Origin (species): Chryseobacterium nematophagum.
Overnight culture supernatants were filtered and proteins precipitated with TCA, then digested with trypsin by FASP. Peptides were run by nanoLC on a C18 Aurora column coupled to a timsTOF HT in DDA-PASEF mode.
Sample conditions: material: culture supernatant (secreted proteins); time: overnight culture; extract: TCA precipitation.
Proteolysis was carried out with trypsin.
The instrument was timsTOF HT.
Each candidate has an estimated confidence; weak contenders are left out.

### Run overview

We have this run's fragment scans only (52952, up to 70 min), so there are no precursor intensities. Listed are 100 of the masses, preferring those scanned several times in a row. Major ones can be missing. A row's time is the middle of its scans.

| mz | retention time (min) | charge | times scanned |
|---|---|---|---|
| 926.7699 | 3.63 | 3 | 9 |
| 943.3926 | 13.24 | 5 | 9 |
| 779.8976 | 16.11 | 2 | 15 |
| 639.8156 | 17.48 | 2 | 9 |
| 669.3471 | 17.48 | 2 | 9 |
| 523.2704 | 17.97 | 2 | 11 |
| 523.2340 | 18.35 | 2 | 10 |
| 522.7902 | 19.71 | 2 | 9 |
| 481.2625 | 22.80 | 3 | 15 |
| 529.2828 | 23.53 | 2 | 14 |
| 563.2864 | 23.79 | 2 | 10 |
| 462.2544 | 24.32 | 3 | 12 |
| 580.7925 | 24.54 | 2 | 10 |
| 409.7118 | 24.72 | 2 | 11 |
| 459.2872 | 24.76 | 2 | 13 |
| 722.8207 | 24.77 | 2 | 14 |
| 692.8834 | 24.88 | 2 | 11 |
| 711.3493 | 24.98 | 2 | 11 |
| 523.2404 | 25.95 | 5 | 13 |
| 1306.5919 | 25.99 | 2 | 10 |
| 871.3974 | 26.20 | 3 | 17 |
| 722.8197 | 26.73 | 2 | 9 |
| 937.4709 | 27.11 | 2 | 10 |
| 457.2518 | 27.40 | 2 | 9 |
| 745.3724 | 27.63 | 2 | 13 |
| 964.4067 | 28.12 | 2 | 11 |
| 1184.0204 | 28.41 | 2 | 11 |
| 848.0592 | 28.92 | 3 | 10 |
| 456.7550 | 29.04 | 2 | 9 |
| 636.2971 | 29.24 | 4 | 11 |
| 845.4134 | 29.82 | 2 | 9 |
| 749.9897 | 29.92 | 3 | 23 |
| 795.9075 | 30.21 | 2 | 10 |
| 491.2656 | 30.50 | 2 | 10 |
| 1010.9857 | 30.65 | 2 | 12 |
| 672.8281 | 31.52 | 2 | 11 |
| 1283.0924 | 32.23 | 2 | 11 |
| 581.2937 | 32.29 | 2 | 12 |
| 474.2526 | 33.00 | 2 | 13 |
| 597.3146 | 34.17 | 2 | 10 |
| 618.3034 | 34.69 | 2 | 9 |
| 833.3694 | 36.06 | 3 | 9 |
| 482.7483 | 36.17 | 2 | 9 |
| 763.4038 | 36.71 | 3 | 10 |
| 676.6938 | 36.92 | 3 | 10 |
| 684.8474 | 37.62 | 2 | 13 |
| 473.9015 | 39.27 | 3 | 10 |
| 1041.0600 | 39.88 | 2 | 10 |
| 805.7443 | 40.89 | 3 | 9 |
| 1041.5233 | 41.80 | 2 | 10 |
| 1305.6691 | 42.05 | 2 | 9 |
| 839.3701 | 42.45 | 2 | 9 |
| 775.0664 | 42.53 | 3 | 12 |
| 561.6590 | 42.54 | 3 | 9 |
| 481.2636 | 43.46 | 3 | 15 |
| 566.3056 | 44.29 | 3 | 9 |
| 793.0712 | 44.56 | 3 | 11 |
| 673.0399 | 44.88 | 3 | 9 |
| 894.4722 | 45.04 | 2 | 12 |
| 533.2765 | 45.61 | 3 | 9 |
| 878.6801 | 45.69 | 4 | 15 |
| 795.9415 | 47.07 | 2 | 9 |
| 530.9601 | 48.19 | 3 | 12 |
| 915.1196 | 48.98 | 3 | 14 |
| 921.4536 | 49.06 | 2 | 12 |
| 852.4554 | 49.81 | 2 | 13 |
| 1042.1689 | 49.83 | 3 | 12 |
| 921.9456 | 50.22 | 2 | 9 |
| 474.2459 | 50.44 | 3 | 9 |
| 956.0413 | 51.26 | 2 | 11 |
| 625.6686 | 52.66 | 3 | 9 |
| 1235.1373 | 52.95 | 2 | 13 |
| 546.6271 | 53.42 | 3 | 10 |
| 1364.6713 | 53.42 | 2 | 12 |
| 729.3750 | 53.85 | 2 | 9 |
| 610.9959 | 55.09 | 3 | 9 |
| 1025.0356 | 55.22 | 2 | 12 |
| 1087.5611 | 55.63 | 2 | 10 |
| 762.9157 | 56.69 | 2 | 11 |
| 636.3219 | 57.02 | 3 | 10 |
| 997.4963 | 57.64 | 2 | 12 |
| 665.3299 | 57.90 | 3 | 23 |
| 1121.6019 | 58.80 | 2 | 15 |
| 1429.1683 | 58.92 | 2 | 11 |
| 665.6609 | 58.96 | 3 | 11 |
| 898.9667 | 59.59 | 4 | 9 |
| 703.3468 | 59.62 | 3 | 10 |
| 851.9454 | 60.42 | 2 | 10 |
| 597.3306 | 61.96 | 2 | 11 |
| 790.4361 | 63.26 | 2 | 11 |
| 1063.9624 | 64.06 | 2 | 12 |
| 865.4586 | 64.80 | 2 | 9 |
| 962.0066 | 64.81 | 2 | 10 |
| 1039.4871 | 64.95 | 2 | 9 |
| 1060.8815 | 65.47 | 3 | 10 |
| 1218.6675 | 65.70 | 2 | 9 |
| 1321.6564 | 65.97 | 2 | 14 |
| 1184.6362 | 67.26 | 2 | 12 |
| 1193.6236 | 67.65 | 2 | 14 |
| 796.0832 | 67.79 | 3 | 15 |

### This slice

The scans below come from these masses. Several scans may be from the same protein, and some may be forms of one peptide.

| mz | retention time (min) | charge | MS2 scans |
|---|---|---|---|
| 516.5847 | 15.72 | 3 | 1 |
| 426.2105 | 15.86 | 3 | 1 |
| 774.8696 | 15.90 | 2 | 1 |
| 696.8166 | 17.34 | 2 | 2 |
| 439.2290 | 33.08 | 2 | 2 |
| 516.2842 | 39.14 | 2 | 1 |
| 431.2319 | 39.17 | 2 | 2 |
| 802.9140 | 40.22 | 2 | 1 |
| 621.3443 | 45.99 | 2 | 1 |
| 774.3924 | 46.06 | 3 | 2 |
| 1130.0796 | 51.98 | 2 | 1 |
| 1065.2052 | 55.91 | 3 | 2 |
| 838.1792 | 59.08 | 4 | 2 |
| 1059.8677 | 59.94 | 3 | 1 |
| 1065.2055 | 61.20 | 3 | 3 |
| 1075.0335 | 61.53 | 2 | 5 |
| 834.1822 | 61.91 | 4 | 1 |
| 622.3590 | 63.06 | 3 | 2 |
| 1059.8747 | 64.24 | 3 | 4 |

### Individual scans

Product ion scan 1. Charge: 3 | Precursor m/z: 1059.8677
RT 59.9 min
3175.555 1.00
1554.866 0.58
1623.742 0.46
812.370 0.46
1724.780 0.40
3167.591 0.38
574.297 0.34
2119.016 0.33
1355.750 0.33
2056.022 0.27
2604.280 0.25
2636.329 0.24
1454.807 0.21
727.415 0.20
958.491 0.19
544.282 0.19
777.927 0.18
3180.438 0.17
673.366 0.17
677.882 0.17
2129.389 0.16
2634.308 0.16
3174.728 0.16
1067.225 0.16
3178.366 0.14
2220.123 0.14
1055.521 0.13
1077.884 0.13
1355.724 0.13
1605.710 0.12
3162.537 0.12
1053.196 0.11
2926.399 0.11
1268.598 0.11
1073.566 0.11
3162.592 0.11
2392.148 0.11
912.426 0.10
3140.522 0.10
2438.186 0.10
First choice: AVIMEPIMKLEVVTPEEYM[+15.9949]GDIVGDLNR
Posterior probability: 90%
Runners-up: none in contention
Peaks accounted for: b14 1554.866 | y14 1623.742 | y14^2+ 812.370 | y15 1724.780 | y5 574.297 | b18-17 2056.022 | b23 2604.280 | b13^2+ 727.415 | y9 958.491 | b5 544.282 | b14^2+ 777.927 | y6 673.366 | b12^2+ 677.882 | y23 2634.308 | b19 2220.123 | y14-18 1605.710 | y11 1268.598 | b21 2392.148 | y16^2+ 912.426

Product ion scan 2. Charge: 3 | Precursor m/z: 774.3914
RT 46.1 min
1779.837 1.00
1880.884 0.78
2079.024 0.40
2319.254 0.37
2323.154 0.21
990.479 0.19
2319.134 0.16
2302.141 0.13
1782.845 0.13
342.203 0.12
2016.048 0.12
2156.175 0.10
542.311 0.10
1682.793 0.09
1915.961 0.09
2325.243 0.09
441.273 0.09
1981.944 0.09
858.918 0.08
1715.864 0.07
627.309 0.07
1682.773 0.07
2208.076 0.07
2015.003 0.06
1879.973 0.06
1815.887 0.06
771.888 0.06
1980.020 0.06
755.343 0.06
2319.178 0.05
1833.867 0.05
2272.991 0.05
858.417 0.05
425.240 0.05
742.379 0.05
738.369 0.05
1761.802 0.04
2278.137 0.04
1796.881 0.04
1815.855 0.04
First choice: LEVVTPEEYM[+15.9949]GDIVGDLNRR
Posterior probability: 90%
Runners-up: none in contention
Peaks accounted for: y15 1779.837 | y16 1880.884 | y18 2079.024 | y17^2+ 990.479 | b3 342.203 | y17-64 1915.961 | b4 441.273 | y14 1682.773 | y19 2208.076

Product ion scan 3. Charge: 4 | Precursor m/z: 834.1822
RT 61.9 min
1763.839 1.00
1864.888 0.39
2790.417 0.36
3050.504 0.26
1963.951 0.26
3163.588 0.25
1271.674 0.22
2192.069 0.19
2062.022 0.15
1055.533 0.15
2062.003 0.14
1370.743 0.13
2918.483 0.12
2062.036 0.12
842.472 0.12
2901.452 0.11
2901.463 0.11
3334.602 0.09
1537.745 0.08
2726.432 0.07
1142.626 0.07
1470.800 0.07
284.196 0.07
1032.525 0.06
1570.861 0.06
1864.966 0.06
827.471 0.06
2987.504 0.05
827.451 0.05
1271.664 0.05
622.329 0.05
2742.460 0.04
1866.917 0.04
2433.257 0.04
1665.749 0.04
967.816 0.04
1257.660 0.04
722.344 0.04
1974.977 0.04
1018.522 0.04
First choice: AVIMEPIM[+15.9949]KLEVVTPEEYMGDIVGDLNRR
Posterior probability: 90%
Runners-up: none in contention
Peaks accounted for: y15 1763.839 | y16 1864.888 | y24 2790.417 | y26 3050.504 | y17 1963.951 | y27 3163.588 | b11 1271.674 | y19 2192.069 | b12 1370.743 | y25-18 2901.452 | y13 1537.745 | y24-64 2726.432 | b10 1142.626 | b3 284.196 | b14 1570.861 | y21 2433.257

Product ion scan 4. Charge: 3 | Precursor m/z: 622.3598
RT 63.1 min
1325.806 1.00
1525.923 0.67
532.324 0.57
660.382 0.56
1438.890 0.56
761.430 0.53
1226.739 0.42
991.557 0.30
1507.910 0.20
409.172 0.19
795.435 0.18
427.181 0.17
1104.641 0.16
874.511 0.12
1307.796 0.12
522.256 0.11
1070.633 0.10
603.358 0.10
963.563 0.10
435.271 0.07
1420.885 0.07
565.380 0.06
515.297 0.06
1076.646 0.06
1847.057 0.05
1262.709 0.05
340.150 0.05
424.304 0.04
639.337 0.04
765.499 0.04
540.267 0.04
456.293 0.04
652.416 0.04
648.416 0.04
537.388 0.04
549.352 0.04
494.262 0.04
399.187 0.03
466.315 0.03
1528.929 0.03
First choice: GLLYVSKMVIPTMKER
Posterior probability: 50%
Runners-up: YLNELRINFVITELK 10%; none of these 40%
Peaks accounted for, taking the likeliest candidate: b9 991.557 | b10 1104.641 | a9 963.563 | a10 1076.646

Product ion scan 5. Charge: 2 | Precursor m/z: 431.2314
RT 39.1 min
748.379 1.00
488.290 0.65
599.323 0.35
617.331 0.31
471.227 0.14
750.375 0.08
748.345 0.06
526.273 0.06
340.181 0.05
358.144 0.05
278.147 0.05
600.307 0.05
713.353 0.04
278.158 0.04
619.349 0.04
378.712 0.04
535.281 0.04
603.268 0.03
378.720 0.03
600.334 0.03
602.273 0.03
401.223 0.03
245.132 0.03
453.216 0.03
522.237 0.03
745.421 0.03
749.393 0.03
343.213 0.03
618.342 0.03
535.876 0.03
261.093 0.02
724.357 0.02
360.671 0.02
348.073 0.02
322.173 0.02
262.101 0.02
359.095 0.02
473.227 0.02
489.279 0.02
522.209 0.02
First choice: IMEPIMK
Posterior probability: 98%
Runners-up: none in contention
Peaks accounted for: y6 748.379 | y4 488.290 | y5-18 599.323 | y5 617.331 | b4 471.227 | int(MEP) 358.144 | y5-17 600.307 | y2 278.158 | b2 245.132 | b4-18 453.216

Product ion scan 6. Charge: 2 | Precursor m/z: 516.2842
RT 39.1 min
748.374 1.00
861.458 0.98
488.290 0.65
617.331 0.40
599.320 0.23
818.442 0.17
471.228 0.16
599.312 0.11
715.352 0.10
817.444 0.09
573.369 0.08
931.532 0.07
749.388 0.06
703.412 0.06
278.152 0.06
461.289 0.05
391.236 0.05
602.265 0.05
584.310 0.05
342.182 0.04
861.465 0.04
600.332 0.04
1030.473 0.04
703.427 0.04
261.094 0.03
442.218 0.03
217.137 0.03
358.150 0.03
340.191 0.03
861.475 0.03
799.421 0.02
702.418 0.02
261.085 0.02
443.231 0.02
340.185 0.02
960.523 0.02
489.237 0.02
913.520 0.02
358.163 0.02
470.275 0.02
Relative to scan 5, the neutral mass is about 170.11 Da heavier. The peaks in common include that scan's y2, y4, y5 and y6.
First choice: AVIMEPIMK
Posterior probability: 99%
Runners-up: none in contention
Peaks accounted for: y6 748.374 | y7 861.458 | y4 488.290 | y5 617.331 | y5-18 599.320 | int(IMEP) 471.228 | y2 278.152 | y3 391.236 | int(PIM) 342.182 | int(EPI) 340.185 | y8 960.523 | y4-18 470.275

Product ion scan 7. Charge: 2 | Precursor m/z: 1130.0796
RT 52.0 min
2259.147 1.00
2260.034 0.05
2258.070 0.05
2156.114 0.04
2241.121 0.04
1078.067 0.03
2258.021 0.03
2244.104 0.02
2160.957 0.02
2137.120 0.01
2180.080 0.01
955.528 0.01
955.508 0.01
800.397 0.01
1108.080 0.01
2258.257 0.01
First choice: MNINFDKGDGLVPVIIQDDR
Posterior probability: 60%
Runners-up: none of these 40%
Peaks accounted for: precursor 2259.147 | y8 955.528

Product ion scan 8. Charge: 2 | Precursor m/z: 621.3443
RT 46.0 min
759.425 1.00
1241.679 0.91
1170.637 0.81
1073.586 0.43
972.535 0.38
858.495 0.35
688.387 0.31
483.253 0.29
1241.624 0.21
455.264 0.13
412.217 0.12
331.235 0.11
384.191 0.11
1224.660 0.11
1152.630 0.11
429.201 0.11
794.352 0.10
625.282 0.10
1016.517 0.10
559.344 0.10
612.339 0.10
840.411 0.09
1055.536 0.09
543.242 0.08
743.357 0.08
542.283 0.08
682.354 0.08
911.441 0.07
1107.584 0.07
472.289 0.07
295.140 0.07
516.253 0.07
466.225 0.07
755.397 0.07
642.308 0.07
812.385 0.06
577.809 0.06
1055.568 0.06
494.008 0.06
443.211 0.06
First choice: APTNVAEEVIAK
Posterior probability: 99%
Runners-up: none in contention
Peaks accounted for: y7 759.425 | precursor 1241.679 | y11 1170.637 | y10 1073.586 | y9 972.535 | y8 858.495 | y6 688.387 | b5 483.253 | a5 455.264 | int(PTNV) 412.217 | y3 331.235 | b4 384.191 | y11-18 1152.630 | int(VAEE) 429.201 | y5 559.344 | precursor-18^2+ 612.339 | b9 911.441 | b5-17 466.225 | b8 812.385 | y10-18 1055.568

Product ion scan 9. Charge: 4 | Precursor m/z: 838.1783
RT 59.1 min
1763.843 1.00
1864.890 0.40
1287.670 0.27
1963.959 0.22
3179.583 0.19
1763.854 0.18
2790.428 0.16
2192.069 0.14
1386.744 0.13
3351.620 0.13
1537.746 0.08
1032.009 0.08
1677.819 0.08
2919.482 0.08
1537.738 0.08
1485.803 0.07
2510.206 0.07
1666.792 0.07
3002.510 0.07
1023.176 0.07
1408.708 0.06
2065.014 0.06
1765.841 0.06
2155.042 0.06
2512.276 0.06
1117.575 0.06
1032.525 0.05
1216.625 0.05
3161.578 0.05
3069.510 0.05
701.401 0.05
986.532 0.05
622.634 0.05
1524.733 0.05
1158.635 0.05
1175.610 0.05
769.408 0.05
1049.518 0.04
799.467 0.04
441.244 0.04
Relative to scan 3, the neutral mass is about 15.98 Da heavier. Shared peaks include that scan's y13, y15, y16, y17, y19 and y24. Shifted by that mass: scan 3's b10 to 1158.635, b11 to 1287.670, b12 to 1386.744, y27 to 3179.583.
First choice: AVIM[+15.9949]EPIM[+15.9949]KLEVVTPEEYMGDIVGDLNRR
Posterior probability: 90%
Runners-up: none in contention
Peaks accounted for: y15 1763.843 | y16 1864.890 | b11 1287.670 | y17 1963.959 | y27 3179.583 | y24 2790.428 | y19 2192.069 | b12 1386.744 | y13 1537.746 | y18^2+ 1032.009 | y25 2919.482 | b13 1485.803 | y14 1666.792 | y26-64 3002.510 | y12 1408.708 | y27-18 3161.578 | b10 1158.635

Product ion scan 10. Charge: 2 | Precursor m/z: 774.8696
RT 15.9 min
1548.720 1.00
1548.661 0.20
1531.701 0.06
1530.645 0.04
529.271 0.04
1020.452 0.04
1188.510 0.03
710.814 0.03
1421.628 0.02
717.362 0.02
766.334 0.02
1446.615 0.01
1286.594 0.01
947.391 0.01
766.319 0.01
First choice: RGTVN[+0.9840]GMDDRNNAK
Posterior probability: 55%
Runners-up: none of these 45%
Peaks accounted for: precursor 1548.720 | b5 529.271 | y9 1020.452 | y6 717.362 | precursor-17^2+ 766.334 | b9 947.391

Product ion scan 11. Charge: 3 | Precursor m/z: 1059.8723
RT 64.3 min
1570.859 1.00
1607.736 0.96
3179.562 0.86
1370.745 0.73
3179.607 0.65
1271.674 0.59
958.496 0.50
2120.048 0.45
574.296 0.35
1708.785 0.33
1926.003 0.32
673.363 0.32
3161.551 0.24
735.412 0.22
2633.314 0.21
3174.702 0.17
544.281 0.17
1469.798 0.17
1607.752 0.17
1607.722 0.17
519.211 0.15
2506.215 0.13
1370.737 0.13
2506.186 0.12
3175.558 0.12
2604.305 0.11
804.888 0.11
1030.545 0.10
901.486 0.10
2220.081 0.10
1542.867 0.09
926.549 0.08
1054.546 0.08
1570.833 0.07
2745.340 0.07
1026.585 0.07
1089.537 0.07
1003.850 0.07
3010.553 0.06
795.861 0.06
Same precursor as scan 1, but 4 min later. A modification may sit on another residue here, which would move the fragments between the two sites. Shared peaks include scan 1's b5, b23, y5, y6 and y9.
First choice: AVIMEPIM[+15.9949]KLEVVTPEEYMGDIVGDLNR
Posterior probability: 90%
Runners-up: none in contention
Peaks accounted for: b14 1570.859 | y14 1607.736 | b12 1370.745 | b11 1271.674 | y9 958.496 | y5 574.296 | y15 1708.785 | b17 1926.003 | y6 673.363 | b13^2+ 735.412 | b5 544.281 | int(PEEY) 519.211 | b23 2604.305 | a14 1542.867 | y24-18 2745.340 | y10 1089.537 | y14-17^2+ 795.861

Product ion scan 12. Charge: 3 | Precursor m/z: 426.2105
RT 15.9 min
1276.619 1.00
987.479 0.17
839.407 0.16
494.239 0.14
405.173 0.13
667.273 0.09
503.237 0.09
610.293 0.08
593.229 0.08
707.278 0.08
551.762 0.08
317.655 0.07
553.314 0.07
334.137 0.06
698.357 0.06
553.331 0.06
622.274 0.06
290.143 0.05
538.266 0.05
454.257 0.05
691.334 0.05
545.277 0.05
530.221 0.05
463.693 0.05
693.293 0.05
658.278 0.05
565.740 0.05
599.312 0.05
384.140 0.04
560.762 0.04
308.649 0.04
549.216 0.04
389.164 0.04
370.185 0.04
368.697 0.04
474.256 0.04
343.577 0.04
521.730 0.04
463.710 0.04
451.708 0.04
First choice: RRGTVNGMDDR
Posterior probability: 99%
Runners-up: none in contention
Peaks accounted for: precursor 1276.619 | b9 987.479 | b9^2+ 494.239 | y3 405.173 | y5 593.229 | y6 707.278 | b10^2+ 551.762 | b5-17 553.314 | y2 290.143 | b4-17 454.257 | y10^2+ 560.762

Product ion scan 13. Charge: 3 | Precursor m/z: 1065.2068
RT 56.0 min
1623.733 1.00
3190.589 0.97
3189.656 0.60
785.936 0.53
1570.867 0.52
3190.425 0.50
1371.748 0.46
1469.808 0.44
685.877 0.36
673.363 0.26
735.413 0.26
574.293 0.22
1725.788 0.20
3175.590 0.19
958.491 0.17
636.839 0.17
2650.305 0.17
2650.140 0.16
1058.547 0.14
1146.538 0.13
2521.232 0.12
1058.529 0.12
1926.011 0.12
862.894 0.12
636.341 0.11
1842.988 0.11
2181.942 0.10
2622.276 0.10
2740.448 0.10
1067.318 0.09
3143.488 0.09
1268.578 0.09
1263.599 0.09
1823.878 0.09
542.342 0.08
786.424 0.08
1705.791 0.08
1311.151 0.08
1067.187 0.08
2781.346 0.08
Against scan 11, the neutral mass is about 16.00 Da heavier. Recurring here: scan 11's b13^2+, b14, b17, y5, y6 and y9. Shifted by that mass: that scan's y14 to 1623.733.
First choice: AVIMEPIM[+15.9949]KLEVVTPEEYM[+15.9949]GDIVGDLNR
Posterior probability: 70%
Runners-up: AVIM[+15.9949]EPIMKLEVVTPEEYM[+15.9949]GDIVGDLNR 20%
Peaks accounted for, taking the likeliest candidate: y14 1623.733 | b14^2+ 785.936 | b14 1570.867 | b13 1469.808 | b12^2+ 685.877 | y6 673.363 | b13^2+ 735.413 | y5 574.293 | y9 958.491 | b11^2+ isotope 636.839 | y23 2650.305 | b22 2521.232 | b17 1926.011 | y15^2+ 862.894 | b11^2+ 636.341 | y11 1268.578 | y16 1823.878

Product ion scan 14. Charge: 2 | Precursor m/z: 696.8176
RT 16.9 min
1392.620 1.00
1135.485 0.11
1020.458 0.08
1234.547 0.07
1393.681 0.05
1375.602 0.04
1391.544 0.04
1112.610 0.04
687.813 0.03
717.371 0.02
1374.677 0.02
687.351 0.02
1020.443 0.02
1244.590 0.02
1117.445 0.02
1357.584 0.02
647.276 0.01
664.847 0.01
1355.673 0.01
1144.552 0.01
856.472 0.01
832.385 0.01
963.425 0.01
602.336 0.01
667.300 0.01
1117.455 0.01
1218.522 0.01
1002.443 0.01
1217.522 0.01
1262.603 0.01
First choice: GTVN[+0.9840]GMDDRNNAK
Posterior probability: 99%
Runners-up: none in contention
Peaks accounted for: precursor 1392.620 | y10 1135.485 | y9 1020.458 | y11 1234.547 | precursor-18^2+ 687.813 | y6 717.371 | y7 832.385 | y8 963.425 | y5 602.336 | y10-18 1117.455 | y11-17 isotope 1218.522 | y9-18 1002.443 | y11-17 1217.522

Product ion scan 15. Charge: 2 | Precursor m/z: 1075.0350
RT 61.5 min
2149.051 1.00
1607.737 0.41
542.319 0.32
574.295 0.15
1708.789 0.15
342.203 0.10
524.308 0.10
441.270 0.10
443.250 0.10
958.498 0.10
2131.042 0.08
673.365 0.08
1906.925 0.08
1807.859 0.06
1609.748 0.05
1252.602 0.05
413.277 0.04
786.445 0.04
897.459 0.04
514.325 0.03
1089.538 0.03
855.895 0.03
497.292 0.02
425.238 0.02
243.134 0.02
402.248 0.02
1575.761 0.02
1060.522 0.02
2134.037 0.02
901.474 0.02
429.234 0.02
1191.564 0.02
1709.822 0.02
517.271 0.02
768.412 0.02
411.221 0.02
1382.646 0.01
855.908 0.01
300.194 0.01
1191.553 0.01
Compared with scan 2, the neutral mass is about 172.10 Da lighter. Shared peaks include scan 2's b3 and b4. Shifted by that mass: that scan's y15 to 1607.737 (y14 here), y16 to 1708.789 (y15 here), y18 to 1906.925 (y17 here).
First choice: LEVVTPEEYMGDIVGDLNR
Posterior probability: 99%
Runners-up: none in contention
Peaks accounted for: precursor 2149.051 | y14 1607.737 | b5 542.319 | y5 574.295 | y15 1708.789 | b3 342.203 | b5-18 524.308 | b4 441.270 | y9 958.498 | y6 673.365 | y17 1906.925 | y16 1807.859 | y11 1252.602 | a4 413.277 | y7 786.445 | b8 897.459 | a5 514.325 | y10 1089.538 | b2 243.134 | y3 402.248 | b14 1575.761 | b9 1060.522 | y8 901.474 | int(EVVT) 429.234 | b10 1191.564 | y4 517.271 | b7 768.412 | int(VVT) 300.194

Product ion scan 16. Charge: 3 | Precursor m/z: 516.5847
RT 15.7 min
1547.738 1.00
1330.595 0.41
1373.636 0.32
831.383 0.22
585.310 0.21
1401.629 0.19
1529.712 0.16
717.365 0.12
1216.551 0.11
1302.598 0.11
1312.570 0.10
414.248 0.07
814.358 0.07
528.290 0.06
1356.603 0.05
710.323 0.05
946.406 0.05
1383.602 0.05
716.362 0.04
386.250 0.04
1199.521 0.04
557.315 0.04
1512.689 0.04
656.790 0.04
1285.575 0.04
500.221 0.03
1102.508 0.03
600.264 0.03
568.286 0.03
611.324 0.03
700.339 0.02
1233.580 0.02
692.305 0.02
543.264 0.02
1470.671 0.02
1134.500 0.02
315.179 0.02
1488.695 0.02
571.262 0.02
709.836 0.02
First choice: RGTVNGMDDRNNAK
Posterior probability: 99%
Runners-up: none in contention
Peaks accounted for: precursor 1547.738 | b12 1330.595 | y13-18 1373.636 | b8 831.383 | b6 585.310 | b13 1401.629 | y6 717.365 | b11 1216.551 | a12 1302.598 | b4 414.248 | b8-17 814.358 | b5 528.290 | b9 946.406 | a4 386.250 | b11-17 1199.521 | a6 557.315 | b12-18^2+ 656.790 | int(DRNN) 500.221 | b10 1102.508 | b11-17^2+ 600.264 | b6-17 568.286 | y6-17 700.339 | y10 1134.500 | b3 315.179

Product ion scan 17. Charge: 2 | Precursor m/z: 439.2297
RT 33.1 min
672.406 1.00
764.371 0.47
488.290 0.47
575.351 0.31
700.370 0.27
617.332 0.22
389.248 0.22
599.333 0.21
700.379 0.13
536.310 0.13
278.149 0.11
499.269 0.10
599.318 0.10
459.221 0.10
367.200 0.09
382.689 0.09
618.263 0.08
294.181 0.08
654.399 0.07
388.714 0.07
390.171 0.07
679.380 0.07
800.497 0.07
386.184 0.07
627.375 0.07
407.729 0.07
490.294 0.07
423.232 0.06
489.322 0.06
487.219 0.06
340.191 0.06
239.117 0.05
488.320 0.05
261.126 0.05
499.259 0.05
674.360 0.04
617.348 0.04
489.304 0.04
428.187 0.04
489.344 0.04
Relative to scan 5, the neutral mass is about 16.00 Da heavier. The peaks in common include scan 5's y4 and y5. Shifted by that mass: scan 5's b2 to 261.126, b4 to 487.219, y6 to 764.371.
First choice: IM[+15.9949]EPIMK
Posterior probability: 99%
Runners-up: none in contention
Peaks accounted for: y6 764.371 | y4 488.290 | y6-64 700.370 | y5 617.332 | b5-64 536.310 | y2 278.149 | y5-18 599.318 | y6^2+ 382.689 | b3 390.171 | b4 487.219 | b2 261.126

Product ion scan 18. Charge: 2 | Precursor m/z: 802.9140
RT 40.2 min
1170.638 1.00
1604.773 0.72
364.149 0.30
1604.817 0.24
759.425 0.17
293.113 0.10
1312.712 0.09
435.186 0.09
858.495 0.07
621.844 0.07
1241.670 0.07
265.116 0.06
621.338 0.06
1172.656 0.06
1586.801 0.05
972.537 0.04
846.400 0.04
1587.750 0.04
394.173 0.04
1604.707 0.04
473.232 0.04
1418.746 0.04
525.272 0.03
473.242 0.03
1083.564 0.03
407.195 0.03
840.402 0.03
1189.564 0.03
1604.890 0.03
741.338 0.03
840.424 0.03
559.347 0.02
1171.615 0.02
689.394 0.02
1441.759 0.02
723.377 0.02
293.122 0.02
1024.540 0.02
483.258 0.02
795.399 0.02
Compared with scan 8, this peptide measures about 363.14 Da heavier. Recurring here: scan 8's y5, y7, y8, y9 and y11. Moved by the same mass: that scan's b5 to 846.400 (b8 here).
First choice: YEAAPTNVAEEVIAK
Posterior probability: 99%
Runners-up: none in contention
Peaks accounted for: y11 1170.638 | b3 364.149 | precursor 1604.817 | y7 759.425 | b2 293.113 | y13 1312.712 | b4 435.186 | y8 858.495 | y12^2+ isotope 621.844 | y12 1241.670 | a2 265.116 | y12^2+ 621.338 | y9 972.537 | b8 846.400 | a4 407.195 | y5 559.347 | y14 1441.759 | int(PTNVA) 483.258

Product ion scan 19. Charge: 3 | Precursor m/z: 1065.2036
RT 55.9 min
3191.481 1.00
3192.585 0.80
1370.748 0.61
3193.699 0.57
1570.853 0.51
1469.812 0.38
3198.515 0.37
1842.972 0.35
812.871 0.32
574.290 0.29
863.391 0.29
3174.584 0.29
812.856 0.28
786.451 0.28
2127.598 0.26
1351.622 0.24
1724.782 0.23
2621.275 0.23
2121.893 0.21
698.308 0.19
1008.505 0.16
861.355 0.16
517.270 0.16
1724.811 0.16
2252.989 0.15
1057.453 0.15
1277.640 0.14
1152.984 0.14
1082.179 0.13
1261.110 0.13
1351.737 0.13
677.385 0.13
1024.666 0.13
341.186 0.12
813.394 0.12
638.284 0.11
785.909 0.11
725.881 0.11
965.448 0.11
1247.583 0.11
First choice: AVIMEPIM[+15.9949]KLEVVTPEEYM[+15.9949]GDIVGDLNR
Posterior probability: 45%
Runners-up: AVIM[+15.9949]EPIMKLEVVTPEEYM[+15.9949]GDIVGDLNR 40%
Peaks accounted for, taking the likeliest candidate: b12 1370.748 | b14 1570.853 | b13 1469.812 | y5 574.290 | y7 786.451 | y15 1724.782 | y4 517.270 | b22^2+ 1261.110

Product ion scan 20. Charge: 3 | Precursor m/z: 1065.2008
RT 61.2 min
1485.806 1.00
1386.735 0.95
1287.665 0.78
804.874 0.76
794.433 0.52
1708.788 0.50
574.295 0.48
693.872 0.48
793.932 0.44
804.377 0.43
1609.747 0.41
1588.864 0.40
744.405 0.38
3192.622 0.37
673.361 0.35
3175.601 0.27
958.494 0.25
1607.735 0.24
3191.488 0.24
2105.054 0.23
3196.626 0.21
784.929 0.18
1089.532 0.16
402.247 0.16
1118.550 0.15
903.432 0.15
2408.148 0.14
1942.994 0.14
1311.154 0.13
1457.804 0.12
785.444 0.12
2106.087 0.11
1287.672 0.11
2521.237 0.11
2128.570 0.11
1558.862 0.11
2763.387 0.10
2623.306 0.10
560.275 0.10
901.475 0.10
Compared with scan 11, the neutral mass is about 15.99 Da heavier. The peaks in common include scan 11's y5, y6, y9, y10, y14 and y15. Moved by the same mass: scan 11's b5 to 560.275, b11 to 1287.672, b12 to 1386.735.
First choice: AVIM[+15.9949]EPIM[+15.9949]KLEVVTPEEYMGDIVGDLNR
Posterior probability: 90%
Runners-up: none in contention
Peaks accounted for: b13 1485.806 | b12 1386.735 | y14^2+ isotope 804.874 | b14^2+ isotope 794.433 | y15 1708.788 | y5 574.295 | b12^2+ 693.872 | b14^2+ 793.932 | y14^2+ 804.377 | y6 673.361 | y9 958.494 | y14 1607.735 | b18 2105.054 | b14-18^2+ 784.929 | y10 1089.532 | y3 402.247 | b19^2+ 1118.550 | b21 2408.148 | a13 1457.804 | b11 1287.672 | b22 2521.237 | y24 2763.387 | b5 560.275 | y8 901.475

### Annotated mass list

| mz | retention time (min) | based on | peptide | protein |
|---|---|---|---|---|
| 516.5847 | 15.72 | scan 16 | RGTVNGMDDRNNAK | fusA |
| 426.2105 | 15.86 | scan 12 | RRGTVNGMDDR | fusA |
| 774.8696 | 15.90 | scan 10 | RGTVN[+0.9840]GMDDRNNAK (uncertain) | fusA, if the peptide is right |
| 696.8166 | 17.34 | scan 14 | GTVN[+0.9840]GMDDRNNAK | fusA |
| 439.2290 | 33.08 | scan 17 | IM[+15.9949]EPIMK | fusA |
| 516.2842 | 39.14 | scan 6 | AVIMEPIMK | fusA |
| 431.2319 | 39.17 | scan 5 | IMEPIMK | fusA |
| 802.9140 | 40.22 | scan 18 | YEAAPTNVAEEVIAK | fusA |
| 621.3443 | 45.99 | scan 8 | APTNVAEEVIAK | fusA |
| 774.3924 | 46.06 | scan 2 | LEVVTPEEYM[+15.9949]GDIVGDLNRR | fusA |
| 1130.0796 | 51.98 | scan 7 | MNINFDKGDGLVPVIIQDDR (uncertain) | hisI, if the peptide is right |
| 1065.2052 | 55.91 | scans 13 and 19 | AVIMEPIM[+15.9949]KLEVVTPEEYM[+15.9949]GDIVGDLNR (site uncertain) | fusA |
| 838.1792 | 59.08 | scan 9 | AVIM[+15.9949]EPIM[+15.9949]KLEVVTPEEYMGDIVGDLNRR | fusA |
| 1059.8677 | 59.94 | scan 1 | AVIMEPIMKLEVVTPEEYM[+15.9949]GDIVGDLNR | fusA |
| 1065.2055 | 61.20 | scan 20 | AVIM[+15.9949]EPIM[+15.9949]KLEVVTPEEYMGDIVGDLNR | fusA |
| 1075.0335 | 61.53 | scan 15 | LEVVTPEEYMGDIVGDLNR | fusA |
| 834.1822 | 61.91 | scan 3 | AVIMEPIM[+15.9949]KLEVVTPEEYMGDIVGDLNRR | fusA |
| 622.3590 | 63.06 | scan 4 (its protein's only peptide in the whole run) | GLLYVSKMVIPTMKER (only a guess) | SDR family NAD(P)-dependent oxidoreductase (A0A3M7TDF1), if the peptide is right (rests on one peptide) |
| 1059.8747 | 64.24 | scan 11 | AVIMEPIM[+15.9949]KLEVVTPEEYMGDIVGDLNR | fusA |

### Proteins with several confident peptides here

- Scans 1, 2, 3, 5, 6, 8, 9, 11, 12, 13, 14, 15, 16, 17, 18, 19 and 20: 11 peptides of Elongation factor G (fusA, A0A3M7LG00). These scans cover residues 611-653 and 688-702 of its 705 residues. Scan 10 may belong here too.